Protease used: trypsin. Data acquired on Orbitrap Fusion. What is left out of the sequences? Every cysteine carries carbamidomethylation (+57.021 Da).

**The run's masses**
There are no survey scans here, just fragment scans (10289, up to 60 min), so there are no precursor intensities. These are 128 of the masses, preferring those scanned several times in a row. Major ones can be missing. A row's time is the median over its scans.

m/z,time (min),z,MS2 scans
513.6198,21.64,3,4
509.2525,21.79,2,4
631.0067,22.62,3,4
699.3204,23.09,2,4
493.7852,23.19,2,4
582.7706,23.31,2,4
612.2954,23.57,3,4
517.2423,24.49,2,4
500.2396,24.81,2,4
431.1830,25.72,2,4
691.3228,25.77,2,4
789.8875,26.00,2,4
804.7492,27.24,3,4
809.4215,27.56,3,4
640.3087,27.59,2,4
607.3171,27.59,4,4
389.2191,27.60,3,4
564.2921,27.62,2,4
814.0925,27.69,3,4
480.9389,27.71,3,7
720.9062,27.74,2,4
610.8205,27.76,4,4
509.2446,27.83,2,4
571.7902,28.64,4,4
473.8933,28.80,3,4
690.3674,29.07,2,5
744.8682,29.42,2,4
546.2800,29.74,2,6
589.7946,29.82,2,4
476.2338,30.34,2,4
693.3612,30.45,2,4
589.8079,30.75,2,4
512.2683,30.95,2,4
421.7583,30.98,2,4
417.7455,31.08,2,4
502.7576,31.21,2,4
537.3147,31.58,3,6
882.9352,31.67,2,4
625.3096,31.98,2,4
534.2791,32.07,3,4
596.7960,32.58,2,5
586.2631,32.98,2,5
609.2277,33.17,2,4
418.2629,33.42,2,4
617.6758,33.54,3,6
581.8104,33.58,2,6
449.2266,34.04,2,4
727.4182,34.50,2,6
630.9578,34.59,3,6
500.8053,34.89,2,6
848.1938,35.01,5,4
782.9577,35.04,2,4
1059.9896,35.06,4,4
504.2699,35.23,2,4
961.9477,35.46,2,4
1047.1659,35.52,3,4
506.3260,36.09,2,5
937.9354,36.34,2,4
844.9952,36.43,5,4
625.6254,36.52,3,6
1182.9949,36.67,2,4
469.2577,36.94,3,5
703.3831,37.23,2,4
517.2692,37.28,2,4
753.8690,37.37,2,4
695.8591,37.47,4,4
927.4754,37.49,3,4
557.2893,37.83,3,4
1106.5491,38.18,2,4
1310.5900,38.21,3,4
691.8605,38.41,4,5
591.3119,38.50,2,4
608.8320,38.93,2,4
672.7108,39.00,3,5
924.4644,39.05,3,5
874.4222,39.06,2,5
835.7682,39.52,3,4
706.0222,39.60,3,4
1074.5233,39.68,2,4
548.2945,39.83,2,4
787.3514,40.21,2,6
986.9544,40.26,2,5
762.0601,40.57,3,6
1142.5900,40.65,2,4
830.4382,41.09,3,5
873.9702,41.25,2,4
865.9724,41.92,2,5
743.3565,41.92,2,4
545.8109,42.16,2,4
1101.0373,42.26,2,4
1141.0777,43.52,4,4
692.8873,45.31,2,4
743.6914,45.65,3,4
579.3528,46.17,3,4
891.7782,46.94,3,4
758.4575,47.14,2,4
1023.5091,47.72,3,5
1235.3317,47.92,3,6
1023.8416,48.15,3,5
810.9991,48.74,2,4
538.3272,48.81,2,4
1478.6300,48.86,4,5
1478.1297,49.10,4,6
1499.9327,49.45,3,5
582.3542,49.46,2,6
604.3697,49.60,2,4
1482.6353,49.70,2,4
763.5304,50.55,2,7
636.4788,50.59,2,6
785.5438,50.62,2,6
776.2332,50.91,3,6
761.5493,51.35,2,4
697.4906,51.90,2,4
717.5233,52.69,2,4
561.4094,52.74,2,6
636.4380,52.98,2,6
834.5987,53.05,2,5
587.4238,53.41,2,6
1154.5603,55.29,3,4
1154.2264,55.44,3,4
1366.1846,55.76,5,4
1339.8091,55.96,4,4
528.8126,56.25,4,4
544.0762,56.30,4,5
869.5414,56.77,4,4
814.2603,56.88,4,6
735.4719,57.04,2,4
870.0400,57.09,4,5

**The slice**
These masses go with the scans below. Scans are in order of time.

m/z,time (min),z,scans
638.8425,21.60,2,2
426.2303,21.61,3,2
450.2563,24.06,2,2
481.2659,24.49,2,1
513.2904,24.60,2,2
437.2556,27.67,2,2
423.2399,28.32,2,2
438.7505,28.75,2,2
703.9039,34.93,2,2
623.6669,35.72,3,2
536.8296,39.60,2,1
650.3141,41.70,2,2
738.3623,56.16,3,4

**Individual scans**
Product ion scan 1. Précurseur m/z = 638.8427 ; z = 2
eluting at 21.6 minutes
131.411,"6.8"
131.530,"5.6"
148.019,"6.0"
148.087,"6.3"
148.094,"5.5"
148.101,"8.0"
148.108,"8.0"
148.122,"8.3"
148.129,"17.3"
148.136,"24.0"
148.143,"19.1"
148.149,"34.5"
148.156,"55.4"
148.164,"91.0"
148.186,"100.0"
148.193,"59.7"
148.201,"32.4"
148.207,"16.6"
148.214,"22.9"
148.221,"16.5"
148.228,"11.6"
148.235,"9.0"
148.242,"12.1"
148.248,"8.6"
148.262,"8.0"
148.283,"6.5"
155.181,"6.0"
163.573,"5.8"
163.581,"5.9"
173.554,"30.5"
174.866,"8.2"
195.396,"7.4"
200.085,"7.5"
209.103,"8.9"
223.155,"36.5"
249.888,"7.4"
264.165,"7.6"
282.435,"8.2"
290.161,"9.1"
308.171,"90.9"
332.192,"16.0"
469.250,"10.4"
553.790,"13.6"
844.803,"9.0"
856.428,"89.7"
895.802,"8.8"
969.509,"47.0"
Leading candidate: VAHISQTAHGQK 90%
Ions assigned: 308.171 -> b3; 856.428 -> y8; 969.509 -> y9; 332.192 -> y3; 553.790 -> y10++; 469.250 -> y4; 290.161 -> b3-H2O

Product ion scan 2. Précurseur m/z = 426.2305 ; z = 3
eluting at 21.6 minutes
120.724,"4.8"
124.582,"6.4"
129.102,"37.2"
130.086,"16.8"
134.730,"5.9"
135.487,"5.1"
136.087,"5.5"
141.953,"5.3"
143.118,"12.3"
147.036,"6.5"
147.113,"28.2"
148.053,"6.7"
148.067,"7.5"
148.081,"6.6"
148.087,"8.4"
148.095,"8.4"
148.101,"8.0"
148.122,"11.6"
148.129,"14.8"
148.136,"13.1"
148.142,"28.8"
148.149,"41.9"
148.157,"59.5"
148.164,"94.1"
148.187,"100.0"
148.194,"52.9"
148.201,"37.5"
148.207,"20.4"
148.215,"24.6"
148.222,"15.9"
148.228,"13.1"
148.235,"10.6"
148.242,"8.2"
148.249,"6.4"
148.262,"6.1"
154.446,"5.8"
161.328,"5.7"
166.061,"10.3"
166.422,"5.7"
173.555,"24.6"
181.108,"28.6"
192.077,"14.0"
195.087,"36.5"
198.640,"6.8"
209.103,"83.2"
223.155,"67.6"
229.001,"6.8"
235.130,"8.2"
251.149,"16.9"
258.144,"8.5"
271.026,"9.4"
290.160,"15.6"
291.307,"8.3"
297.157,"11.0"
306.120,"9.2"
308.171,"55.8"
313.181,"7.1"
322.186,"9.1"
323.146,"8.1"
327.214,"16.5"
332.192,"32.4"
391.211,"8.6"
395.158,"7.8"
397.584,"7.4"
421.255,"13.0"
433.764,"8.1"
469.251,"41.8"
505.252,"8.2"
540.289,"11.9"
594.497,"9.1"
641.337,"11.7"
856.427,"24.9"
The same neutral mass as scan 1, in a different charge state and at about the same time. Recurring here: scan 1's b3, y3, y4 and y8.
Leading candidate: VAHISQTAHGQK 99%
Ions assigned: 308.171 -> b3; 469.251 -> y4; 129.102 -> y1-H2O; 332.192 -> y3; 147.113 -> y1; 856.427 -> y8; 130.086 -> y1-NH3; 290.160 -> b3-H2O; 421.255 -> b4; 143.118 -> a2; 540.289 -> y5; 641.337 -> y6; 322.186 -> internal AHI; 258.144 -> y2-NH3; 235.130 -> y4++; 323.146 -> internal HGQ

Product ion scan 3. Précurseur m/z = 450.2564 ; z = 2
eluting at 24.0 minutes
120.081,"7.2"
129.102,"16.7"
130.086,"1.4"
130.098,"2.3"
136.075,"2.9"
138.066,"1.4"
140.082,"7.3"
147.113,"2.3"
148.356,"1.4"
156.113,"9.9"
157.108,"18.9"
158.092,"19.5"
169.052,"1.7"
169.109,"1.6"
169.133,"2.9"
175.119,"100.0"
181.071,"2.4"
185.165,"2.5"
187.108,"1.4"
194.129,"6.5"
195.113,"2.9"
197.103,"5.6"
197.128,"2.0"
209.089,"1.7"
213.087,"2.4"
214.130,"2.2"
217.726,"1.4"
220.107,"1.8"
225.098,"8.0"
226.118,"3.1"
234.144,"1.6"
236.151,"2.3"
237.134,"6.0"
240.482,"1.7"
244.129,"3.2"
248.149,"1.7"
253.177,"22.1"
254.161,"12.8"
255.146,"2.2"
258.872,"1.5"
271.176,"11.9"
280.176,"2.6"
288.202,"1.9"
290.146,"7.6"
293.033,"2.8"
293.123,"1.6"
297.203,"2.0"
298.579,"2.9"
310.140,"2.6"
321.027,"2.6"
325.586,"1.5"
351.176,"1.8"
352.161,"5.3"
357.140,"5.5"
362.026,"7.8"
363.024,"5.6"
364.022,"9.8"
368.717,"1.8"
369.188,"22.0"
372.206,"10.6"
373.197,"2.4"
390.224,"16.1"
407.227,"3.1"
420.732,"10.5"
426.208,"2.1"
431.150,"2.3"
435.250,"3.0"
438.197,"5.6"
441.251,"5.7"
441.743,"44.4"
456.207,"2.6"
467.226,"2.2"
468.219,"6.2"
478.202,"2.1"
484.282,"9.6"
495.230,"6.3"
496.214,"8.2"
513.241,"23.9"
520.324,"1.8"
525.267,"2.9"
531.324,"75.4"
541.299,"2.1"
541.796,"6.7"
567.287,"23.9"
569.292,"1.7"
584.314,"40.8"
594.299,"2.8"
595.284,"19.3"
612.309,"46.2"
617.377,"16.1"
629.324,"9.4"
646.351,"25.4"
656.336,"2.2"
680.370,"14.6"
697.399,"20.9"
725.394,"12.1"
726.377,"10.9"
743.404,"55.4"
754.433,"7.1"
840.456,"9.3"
Leading candidate: RPDGSVIR 70% / something else 30%
Ions assigned: 175.119 -> y1; 531.324 -> y5; 743.404 -> y7; 612.309 -> b6; 441.743 -> precursor-NH3++; 584.314 -> a6; 646.351 -> y6; 513.241 -> b5; 369.188 -> b3; 697.399 -> a7; 158.092 -> y1-NH3; 595.284 -> b6-NH3; 157.108 -> y1-H2O; 254.161 -> b2; 725.394 -> b7; 271.176 -> y2-NH3; 726.377 -> y7-NH3; 372.206 -> y7++; 629.324 -> y6-NH3; 496.214 -> b5-NH3; 495.230 -> b5-H2O; 237.134 -> b2-NH3; 441.251 -> precursor-H2O++; 357.140 -> internal PDGS; 352.161 -> b3-NH3; 244.129 -> internal GSV; 226.118 -> internal GSV-H2O; 594.299 -> b6-H2O; 456.207 -> internal PDGSV; 213.087 -> internal PD; 236.151 -> b2-H2O; 426.208 -> b4; 288.202 -> y2; 351.176 -> b3-H2O; 569.292 -> internal PDGSVI; 187.108 -> internal SV

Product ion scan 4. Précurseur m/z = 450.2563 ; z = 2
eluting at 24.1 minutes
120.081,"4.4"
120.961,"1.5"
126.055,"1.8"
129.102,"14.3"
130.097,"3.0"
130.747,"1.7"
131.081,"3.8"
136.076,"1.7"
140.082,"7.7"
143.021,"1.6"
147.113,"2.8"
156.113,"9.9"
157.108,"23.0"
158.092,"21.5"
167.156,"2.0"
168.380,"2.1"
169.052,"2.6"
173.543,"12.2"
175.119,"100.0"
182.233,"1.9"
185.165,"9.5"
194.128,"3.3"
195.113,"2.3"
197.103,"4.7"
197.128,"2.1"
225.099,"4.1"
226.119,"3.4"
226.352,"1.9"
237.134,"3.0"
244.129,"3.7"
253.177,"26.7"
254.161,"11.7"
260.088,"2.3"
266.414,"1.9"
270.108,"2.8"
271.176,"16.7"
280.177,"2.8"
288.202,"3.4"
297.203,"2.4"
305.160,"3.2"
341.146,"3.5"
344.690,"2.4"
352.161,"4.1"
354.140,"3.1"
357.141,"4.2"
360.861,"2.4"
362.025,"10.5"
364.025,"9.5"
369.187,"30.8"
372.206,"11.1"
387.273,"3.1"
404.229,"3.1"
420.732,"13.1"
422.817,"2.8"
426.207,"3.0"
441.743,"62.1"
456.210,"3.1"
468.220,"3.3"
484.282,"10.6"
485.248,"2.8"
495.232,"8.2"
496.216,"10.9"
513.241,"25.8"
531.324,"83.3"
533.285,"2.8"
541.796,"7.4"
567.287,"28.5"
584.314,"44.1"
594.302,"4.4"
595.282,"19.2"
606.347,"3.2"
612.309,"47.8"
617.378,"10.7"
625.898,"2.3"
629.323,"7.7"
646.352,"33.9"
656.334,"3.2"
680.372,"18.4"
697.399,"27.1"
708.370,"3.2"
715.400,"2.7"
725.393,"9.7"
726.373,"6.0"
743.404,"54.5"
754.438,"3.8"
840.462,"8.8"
Leading candidate: RPDGSVIR 65% / RPDGSIVR 10% / something else 25%
These differ by one swap of neighbours.
Ions assigned (first sequence): 175.119 -> y1; 531.324 -> y5; 441.743 -> precursor-NH3++; 743.404 -> y7; 612.309 -> b6; 584.314 -> a6; 646.352 -> y6; 369.187 -> b3; 697.399 -> a7; 513.241 -> b5; 157.108 -> y1-H2O; 158.092 -> y1-NH3; 595.282 -> b6-NH3; 271.176 -> y2-NH3; 254.161 -> b2; 372.206 -> y7++; 496.216 -> b5-NH3; 725.393 -> b7; 495.232 -> b5-H2O; 629.323 -> y6-NH3; 726.373 -> y7-NH3; 594.302 -> b6-H2O; 357.141 -> internal PDGS; 352.161 -> b3-NH3; 244.129 -> internal GSV; 226.119 -> internal GSV-H2O; 288.202 -> y2; 708.370 -> b7-NH3; 387.273 -> y3; 456.210 -> internal PDGSV; 237.134 -> b2-NH3; 426.207 -> b4; 270.108 -> internal PDG; 485.248 -> a5; 260.088 -> internal DGS

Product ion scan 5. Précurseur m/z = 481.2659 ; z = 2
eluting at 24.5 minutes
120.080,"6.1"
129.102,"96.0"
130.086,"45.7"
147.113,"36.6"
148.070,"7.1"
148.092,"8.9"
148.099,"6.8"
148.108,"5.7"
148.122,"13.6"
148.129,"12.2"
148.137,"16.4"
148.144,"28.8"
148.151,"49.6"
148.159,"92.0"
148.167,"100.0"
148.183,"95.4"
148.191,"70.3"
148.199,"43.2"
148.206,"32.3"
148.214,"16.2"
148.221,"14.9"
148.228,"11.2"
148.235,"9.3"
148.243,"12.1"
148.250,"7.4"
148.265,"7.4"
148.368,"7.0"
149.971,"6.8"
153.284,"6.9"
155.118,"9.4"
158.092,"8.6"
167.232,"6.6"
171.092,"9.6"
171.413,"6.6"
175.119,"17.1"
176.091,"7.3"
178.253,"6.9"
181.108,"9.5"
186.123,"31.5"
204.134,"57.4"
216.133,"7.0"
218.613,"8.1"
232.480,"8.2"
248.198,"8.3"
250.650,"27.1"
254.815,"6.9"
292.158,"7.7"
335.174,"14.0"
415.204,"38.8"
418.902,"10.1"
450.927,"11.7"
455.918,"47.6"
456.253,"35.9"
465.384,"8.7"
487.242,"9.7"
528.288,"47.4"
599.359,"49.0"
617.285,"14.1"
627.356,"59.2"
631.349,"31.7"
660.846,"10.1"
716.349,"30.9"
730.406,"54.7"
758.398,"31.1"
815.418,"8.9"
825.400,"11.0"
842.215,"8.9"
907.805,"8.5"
Leading candidate: SGNRIVMGK 98%
Ions assigned: 129.102 -> y1-H2O; 627.356 -> b6; 204.134 -> y2; 730.406 -> a7; 599.359 -> a6; 528.288 -> b5; 130.086 -> y1-NH3; 415.204 -> b4; 147.113 -> y1; 186.123 -> y2-H2O; 758.398 -> b7; 335.174 -> y3; 815.418 -> b8

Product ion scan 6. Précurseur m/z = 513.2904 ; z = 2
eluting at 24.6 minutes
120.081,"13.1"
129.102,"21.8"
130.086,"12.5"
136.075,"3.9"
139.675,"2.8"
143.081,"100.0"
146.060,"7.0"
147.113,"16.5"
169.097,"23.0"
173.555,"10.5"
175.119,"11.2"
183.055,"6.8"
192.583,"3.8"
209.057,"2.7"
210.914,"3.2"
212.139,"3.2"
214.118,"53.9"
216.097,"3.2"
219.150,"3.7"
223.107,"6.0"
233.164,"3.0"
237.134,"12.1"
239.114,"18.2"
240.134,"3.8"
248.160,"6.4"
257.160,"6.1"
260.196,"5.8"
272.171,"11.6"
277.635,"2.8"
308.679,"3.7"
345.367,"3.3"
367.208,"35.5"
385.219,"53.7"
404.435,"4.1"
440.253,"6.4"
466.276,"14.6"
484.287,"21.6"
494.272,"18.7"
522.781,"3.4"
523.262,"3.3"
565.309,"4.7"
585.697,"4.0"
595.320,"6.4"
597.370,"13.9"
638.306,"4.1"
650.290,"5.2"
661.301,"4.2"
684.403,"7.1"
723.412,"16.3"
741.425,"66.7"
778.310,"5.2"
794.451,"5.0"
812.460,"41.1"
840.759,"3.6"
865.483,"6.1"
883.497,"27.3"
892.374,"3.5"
Leading candidate: AAAAGSLVHTK 99%
Ions assigned: 143.081 -> b2; 741.425 -> y7; 214.118 -> b3; 385.219 -> y3; 812.460 -> y8; 367.208 -> y3-H2O; 883.497 -> y9; 129.102 -> y1-H2O; 484.287 -> y4; 239.114 -> internal HT; 147.113 -> y1; 723.412 -> y7-H2O; 466.276 -> y4-H2O; 597.370 -> y5; 130.086 -> y1-NH3; 237.134 -> internal VH; 684.403 -> y6; 248.160 -> y2; 865.483 -> y9-H2O; 794.451 -> y8-H2O; 216.097 -> internal AGS

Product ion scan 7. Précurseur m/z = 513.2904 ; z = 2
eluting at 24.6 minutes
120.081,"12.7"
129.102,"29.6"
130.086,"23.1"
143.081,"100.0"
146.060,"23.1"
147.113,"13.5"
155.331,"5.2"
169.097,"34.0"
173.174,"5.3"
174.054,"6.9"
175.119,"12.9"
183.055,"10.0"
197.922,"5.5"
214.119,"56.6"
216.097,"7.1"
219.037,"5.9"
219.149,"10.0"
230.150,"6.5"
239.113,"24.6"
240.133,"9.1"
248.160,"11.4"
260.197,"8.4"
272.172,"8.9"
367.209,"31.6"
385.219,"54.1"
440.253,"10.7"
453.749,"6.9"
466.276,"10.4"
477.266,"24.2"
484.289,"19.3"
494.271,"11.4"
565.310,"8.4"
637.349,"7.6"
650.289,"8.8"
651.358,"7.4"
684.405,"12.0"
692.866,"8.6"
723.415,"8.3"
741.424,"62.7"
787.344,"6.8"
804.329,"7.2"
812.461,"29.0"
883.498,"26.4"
Same precursor as scan 6 and at about the same time. Recurring here: that scan's y1, y2, y3, y4, y6, y7, y8 and y9.
Leading candidate: AAAAGSLVHTK 99%
Ions assigned: 143.081 -> b2; 741.424 -> y7; 214.119 -> b3; 385.219 -> y3; 367.209 -> y3-H2O; 129.102 -> y1-H2O; 812.461 -> y8; 883.498 -> y9; 239.113 -> internal HT; 130.086 -> y1-NH3; 484.289 -> y4; 147.113 -> y1; 684.405 -> y6; 248.160 -> y2; 466.276 -> y4-H2O; 723.415 -> y7-H2O; 216.097 -> internal AGS; 230.150 -> y2-H2O

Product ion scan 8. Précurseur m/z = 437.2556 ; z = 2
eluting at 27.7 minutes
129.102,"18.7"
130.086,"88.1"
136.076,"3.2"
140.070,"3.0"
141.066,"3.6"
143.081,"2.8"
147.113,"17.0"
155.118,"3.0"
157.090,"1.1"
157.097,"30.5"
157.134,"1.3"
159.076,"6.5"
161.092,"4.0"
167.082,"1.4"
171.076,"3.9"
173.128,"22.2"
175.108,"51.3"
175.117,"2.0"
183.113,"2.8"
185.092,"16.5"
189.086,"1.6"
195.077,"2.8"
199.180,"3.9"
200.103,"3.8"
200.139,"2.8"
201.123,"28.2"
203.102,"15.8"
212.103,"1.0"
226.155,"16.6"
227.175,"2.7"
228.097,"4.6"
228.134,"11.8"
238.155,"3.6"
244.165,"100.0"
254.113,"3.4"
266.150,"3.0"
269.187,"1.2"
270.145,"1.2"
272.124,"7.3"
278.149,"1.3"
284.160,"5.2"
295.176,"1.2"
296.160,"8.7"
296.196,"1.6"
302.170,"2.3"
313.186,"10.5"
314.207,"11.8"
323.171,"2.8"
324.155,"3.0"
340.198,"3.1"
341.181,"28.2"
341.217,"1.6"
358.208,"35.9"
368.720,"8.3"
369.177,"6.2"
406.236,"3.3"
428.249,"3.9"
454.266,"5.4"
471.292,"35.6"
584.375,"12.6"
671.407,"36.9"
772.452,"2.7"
Leading candidate: TTSIINPK 99%
Ions assigned: 244.165 -> y2; 130.086 -> y1-NH3; 175.108 -> a2; 671.407 -> y6; 358.208 -> y3; 471.292 -> y4; 201.123 -> internal SI; 341.181 -> y3-NH3; 173.128 -> internal SI-CO; 129.102 -> y1-H2O; 147.113 -> y1; 226.155 -> y2-H2O; 185.092 -> b2-H2O; 203.102 -> b2; 584.375 -> y5; 228.134 -> internal IN; 314.207 -> internal SII; 272.124 -> b3-H2O; 454.266 -> y4-NH3; 284.160 -> internal TSI-H2O; 161.092 -> internal TS-CO; 428.249 -> precursor-H2O++; 199.180 -> internal II-CO; 171.076 -> internal TS-H2O; 340.198 -> y3-H2O; 183.113 -> internal SI-H2O; 200.139 -> internal IN-CO; 772.452 -> y7; 227.175 -> internal II; 302.170 -> internal TSI; 341.217 -> internal IIN; 189.086 -> internal TS; 296.196 -> internal SII-H2O; 212.103 -> internal NP

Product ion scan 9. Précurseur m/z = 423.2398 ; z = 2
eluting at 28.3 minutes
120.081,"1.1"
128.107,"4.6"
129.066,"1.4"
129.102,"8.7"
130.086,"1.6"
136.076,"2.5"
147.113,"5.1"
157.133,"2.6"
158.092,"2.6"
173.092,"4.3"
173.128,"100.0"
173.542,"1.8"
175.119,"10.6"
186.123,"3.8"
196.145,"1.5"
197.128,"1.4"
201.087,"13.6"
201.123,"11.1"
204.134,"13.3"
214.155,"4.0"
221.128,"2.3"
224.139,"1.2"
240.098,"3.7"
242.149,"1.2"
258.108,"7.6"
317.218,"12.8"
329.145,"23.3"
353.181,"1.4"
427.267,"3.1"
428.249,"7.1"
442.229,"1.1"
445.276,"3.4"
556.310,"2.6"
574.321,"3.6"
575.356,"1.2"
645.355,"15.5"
Leading candidate: SLAEQIGK 99%
Ions assigned: 173.128 -> a2; 329.145 -> internal AEQ; 645.355 -> y6; 201.087 -> internal AE; 204.134 -> y2; 317.218 -> y3; 201.123 -> b2; 129.102 -> y1-H2O; 258.108 -> internal EQ; 428.249 -> y4-NH3; 147.113 -> y1; 173.092 -> internal AE-CO; 214.155 -> internal QI-CO; 186.123 -> y2-H2O; 240.098 -> internal EQ-H2O; 574.321 -> y5; 445.276 -> y4; 427.267 -> y4-H2O; 556.310 -> y5-H2O; 130.086 -> y1-NH3; 242.149 -> internal QI; 442.229 -> internal LAEQ

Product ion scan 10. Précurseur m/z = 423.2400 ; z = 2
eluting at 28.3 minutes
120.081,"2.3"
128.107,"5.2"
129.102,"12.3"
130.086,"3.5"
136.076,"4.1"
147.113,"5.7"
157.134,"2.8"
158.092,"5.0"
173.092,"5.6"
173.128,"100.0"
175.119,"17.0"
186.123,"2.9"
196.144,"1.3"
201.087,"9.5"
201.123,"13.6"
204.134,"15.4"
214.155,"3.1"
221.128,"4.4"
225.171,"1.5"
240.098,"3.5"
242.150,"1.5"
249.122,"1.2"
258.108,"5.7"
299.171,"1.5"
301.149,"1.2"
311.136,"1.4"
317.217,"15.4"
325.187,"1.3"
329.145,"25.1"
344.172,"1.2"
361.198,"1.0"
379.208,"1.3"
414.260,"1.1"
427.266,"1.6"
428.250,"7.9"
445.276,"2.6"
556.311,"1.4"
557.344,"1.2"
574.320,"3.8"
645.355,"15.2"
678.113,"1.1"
The same precursor as scan 9 and at about the same time. Recurring here: that scan's b2, y1, y2, y3, y4, y5 and y6.
Leading candidate: SLAEQIGK 99%
Ions assigned: 173.128 -> a2; 329.145 -> internal AEQ; 317.217 -> y3; 204.134 -> y2; 645.355 -> y6; 201.123 -> b2; 129.102 -> y1-H2O; 201.087 -> internal AE; 428.250 -> y4-NH3; 258.108 -> internal EQ; 147.113 -> y1; 173.092 -> internal AE-CO; 574.320 -> y5; 130.086 -> y1-NH3; 240.098 -> internal EQ-H2O; 214.155 -> internal QI-CO; 186.123 -> y2-H2O; 445.276 -> y4; 427.266 -> y4-H2O; 299.171 -> internal QIG; 242.150 -> internal QI; 556.311 -> y5-H2O; 311.136 -> internal AEQ-H2O

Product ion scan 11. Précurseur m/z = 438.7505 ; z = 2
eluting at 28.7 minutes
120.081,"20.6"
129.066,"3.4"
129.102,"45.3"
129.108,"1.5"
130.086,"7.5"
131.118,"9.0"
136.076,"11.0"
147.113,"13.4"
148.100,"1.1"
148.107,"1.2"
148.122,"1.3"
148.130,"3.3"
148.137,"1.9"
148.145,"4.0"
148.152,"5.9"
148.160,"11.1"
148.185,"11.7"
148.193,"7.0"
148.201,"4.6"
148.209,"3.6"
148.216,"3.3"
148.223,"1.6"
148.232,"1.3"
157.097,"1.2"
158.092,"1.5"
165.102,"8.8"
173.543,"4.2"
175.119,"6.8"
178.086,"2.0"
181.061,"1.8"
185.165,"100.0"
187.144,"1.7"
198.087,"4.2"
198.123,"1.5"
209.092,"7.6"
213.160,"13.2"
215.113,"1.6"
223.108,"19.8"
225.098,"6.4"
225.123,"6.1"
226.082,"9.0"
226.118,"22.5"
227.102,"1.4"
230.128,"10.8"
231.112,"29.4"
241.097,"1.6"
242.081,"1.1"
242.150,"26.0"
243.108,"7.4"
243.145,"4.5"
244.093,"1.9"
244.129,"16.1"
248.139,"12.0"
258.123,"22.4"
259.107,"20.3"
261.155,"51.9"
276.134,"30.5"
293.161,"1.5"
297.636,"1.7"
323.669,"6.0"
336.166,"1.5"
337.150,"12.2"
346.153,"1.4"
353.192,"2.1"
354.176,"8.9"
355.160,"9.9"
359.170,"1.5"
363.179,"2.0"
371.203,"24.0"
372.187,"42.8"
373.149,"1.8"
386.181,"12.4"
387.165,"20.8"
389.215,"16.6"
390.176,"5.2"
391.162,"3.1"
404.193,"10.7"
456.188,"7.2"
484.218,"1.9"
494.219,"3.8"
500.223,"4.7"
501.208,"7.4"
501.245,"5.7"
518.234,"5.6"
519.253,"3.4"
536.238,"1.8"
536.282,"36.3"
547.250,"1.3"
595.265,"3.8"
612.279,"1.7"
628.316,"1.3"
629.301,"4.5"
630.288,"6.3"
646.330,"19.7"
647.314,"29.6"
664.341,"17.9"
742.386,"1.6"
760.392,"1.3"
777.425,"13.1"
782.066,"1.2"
Leading candidate: VLQFQNK 99%
Ions assigned: 185.165 -> a2; 261.155 -> y2; 129.102 -> y1-H2O; 372.187 -> y3-NH3; 536.282 -> y4; 647.314 -> y5-NH3; 371.203 -> y3-H2O; 120.081 -> imm(F); 664.341 -> y5; 389.215 -> y3; 244.129 -> y2-NH3; 147.113 -> y1; 213.160 -> b2; 777.425 -> y6; 404.193 -> internal QFQ; 130.086 -> y1-NH3; 518.234 -> internal QFQN; 390.176 -> internal FQN; 243.145 -> y2-H2O; 519.253 -> y4-NH3; 760.392 -> y6-NH3

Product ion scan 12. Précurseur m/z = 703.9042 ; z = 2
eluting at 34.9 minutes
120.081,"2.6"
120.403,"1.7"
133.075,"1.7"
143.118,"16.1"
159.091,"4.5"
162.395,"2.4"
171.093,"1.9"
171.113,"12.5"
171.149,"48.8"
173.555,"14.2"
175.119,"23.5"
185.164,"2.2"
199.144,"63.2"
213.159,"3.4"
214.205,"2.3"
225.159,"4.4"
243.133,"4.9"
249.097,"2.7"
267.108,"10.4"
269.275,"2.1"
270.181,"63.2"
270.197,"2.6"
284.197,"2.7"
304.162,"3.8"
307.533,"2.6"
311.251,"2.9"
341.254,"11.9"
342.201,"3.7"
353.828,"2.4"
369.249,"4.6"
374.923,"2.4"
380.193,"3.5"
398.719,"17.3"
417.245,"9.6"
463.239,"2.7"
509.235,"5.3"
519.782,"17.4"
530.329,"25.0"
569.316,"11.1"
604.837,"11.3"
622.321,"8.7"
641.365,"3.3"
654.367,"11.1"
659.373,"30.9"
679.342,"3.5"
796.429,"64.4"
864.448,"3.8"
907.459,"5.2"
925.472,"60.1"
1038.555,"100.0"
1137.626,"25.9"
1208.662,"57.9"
Leading candidate: VVAVLEHELIER 99%
Ions assigned: 1038.555 -> y8; 796.429 -> y6; 270.181 -> b3; 199.144 -> b2; 925.472 -> y7; 1208.662 -> y10; 171.149 -> a2; 659.373 -> y5; 1137.626 -> y9; 530.329 -> y4; 175.119 -> y1; 519.782 -> y8++; 398.719 -> y6++; 143.118 -> internal VA-CO; 171.113 -> internal VA; 341.254 -> a4; 604.837 -> y10++; 569.316 -> y9++; 654.367 -> y11++; 267.108 -> internal EH; 417.245 -> y3; 509.235 -> internal LEHE; 907.459 -> y7-H2O; 243.133 -> internal LE; 369.249 -> b4; 304.162 -> y2; 342.201 -> internal VLE; 380.193 -> internal LEH; 213.159 -> internal VL; 641.365 -> y5-H2O; 463.239 -> y7++; 249.097 -> internal EH-H2O; 284.197 -> internal AVL; 185.164 -> internal VL-CO

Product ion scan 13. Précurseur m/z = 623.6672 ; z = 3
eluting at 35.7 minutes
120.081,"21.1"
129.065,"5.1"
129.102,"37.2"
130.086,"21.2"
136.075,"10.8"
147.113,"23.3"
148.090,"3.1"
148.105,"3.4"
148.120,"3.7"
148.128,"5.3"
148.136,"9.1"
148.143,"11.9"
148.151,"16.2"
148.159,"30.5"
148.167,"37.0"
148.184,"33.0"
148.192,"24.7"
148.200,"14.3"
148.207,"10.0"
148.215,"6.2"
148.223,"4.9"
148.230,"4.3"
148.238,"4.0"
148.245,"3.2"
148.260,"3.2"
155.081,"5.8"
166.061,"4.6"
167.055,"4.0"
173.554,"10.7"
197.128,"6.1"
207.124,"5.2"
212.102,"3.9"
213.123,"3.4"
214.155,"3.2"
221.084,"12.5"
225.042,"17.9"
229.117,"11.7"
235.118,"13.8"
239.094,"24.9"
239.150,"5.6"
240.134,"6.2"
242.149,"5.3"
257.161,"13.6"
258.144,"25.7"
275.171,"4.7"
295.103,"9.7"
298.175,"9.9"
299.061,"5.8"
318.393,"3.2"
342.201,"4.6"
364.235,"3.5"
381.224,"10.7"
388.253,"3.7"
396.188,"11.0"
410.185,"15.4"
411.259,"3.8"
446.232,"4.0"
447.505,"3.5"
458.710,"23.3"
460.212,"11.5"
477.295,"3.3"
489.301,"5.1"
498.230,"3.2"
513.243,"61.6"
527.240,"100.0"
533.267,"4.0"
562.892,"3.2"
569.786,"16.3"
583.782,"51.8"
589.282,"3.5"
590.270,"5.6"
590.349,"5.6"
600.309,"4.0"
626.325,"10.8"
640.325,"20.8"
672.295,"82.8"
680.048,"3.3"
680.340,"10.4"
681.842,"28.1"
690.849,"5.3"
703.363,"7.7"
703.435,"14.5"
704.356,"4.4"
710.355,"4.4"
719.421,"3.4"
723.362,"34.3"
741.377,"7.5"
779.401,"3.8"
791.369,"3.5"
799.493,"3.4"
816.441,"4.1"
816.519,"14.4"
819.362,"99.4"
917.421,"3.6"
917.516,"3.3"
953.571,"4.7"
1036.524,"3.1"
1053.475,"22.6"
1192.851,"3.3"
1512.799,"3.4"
Leading candidate: SSERPDFPHLLTTLQK 99%
Ions assigned: 527.240 -> b9++; 819.362 -> b7; 672.295 -> b6; 583.782 -> b10++; 129.102 -> y1-H2O; 681.842 -> b12-H2O++; 258.144 -> y2-NH3; 458.710 -> b8++; 147.113 -> y1; 1053.475 -> b9; 130.086 -> y1-NH3; 120.081 -> imm(F); 640.325 -> b11++; 410.185 -> b7++; 703.435 -> y6; 816.519 -> y7; 235.118 -> internal PH; 257.161 -> y2-H2O; 460.212 -> b4; 741.377 -> b13++; 590.349 -> y5; 690.849 -> b12++; 242.149 -> internal LQ; 207.124 -> internal PH-CO; 489.301 -> y4; 953.571 -> y8; 275.171 -> y2; 388.253 -> y3; 791.369 -> a7; 364.235 -> internal HLL; 799.493 -> y7-NH3; 477.295 -> y8++; 498.230 -> internal ERPD; 214.155 -> internal LQ-CO

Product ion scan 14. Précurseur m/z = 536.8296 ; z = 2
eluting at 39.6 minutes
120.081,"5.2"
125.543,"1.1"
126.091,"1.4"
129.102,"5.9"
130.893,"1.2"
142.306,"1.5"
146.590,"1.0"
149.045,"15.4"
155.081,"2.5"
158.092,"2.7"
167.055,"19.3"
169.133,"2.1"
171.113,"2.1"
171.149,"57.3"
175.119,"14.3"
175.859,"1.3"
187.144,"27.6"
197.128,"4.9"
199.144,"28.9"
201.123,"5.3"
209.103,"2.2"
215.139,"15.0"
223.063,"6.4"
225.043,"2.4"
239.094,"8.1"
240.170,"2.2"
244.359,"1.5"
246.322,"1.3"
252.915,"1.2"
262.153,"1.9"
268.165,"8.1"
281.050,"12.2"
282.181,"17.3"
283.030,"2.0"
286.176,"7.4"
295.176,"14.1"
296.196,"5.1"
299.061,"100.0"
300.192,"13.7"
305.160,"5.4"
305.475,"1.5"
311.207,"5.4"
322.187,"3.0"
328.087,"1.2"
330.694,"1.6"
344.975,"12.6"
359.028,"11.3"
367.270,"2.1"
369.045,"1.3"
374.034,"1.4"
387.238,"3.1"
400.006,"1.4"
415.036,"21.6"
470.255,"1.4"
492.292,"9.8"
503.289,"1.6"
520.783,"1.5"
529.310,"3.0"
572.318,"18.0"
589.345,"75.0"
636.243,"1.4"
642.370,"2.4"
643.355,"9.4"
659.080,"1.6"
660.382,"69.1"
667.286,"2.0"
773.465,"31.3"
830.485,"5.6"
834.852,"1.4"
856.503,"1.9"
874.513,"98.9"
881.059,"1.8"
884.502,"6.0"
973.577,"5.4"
Leading candidate: VVTIAPGLFR 99%
Ions assigned: 874.513 -> y8; 589.345 -> y5; 660.382 -> y6; 171.149 -> a2; 773.465 -> y7; 199.144 -> b2; 187.144 -> internal TI-CO; 572.318 -> y5-NH3; 282.181 -> b3-H2O; 215.139 -> internal TI; 175.119 -> y1; 295.176 -> y5++; 300.192 -> b3; 492.292 -> y4; 643.355 -> y6-NH3; 268.165 -> internal PGL; 286.176 -> internal TIA; 305.160 -> y2-NH3; 973.577 -> y9; 201.123 -> internal VT; 120.081 -> imm(F); 197.128 -> internal TI-H2O; 387.238 -> y7++; 322.187 -> y2; 158.092 -> y1-NH3; 155.081 -> internal PG; 171.113 -> internal GL; 856.503 -> y8-H2O; 330.694 -> y6++

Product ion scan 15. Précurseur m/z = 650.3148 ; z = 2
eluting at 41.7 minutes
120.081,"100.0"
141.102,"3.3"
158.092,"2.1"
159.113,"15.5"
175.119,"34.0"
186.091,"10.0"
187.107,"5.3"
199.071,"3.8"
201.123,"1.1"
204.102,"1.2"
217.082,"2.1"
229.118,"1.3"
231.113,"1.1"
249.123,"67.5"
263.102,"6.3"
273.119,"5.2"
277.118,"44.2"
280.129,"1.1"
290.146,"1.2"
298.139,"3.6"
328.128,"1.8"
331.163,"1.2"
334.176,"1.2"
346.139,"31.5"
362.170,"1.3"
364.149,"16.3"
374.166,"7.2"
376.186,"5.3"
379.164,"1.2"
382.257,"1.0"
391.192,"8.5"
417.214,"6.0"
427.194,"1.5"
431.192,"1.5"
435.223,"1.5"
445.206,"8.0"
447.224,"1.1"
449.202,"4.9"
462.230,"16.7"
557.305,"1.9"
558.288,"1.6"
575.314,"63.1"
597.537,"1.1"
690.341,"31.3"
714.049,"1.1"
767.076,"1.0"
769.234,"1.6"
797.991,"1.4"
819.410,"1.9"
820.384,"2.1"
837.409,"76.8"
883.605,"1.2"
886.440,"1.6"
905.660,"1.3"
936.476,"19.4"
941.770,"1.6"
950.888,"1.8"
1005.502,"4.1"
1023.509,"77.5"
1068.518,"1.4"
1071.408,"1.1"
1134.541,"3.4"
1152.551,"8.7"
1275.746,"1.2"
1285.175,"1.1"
Leading candidate: FESVFDLATDR 99%
Ions assigned: 120.081 -> imm(F); 1023.509 -> y9; 837.409 -> y7; 249.123 -> a2; 575.314 -> y5; 277.118 -> b2; 175.119 -> y1; 346.139 -> b3-H2O; 690.341 -> y6; 936.476 -> y8; 462.230 -> y4; 364.149 -> b3; 159.113 -> internal SV-CO; 1152.551 -> y10; 391.192 -> y3; 445.206 -> b4-H2O; 374.166 -> y3-NH3; 263.102 -> internal FD; 187.107 -> internal SV; 376.186 -> internal FDL; 273.119 -> y2-NH3; 449.202 -> internal SVFD; 1005.502 -> y9-H2O; 199.071 -> internal ES-H2O; 1134.541 -> y10-H2O; 820.384 -> b7-H2O; 217.082 -> internal ES; 158.092 -> y1-NH3; 557.305 -> y5-H2O; 558.288 -> y5-NH3; 362.170 -> internal VFD; 229.118 -> internal DL; 290.146 -> y2; 334.176 -> internal SVF; 447.224 -> internal FDLA; 201.123 -> internal DL-CO

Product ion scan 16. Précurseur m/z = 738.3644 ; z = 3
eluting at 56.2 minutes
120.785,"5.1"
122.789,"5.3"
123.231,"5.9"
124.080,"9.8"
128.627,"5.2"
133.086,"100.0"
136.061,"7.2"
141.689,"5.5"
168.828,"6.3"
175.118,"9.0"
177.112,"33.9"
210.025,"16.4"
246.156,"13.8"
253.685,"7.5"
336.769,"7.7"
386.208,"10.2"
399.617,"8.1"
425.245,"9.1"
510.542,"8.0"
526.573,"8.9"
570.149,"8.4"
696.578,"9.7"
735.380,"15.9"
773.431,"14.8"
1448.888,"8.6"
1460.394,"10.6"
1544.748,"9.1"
Leading candidate: unassigned

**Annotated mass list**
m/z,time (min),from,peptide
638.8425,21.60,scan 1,VAHISQTAHGQK
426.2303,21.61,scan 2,VAHISQTAHGQK
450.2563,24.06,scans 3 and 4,RPDGSVIR (uncertain)
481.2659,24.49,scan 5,SGNRIVMGK
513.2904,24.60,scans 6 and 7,AAAAGSLVHTK
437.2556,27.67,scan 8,TTSIINPK
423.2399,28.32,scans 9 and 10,SLAEQIGK
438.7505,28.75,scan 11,VLQFQNK
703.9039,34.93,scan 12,VVAVLEHELIER
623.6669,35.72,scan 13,SSERPDFPHLLTTLQK
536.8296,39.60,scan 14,VVTIAPGLFR
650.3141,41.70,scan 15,FESVFDLATDR
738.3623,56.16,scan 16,unknown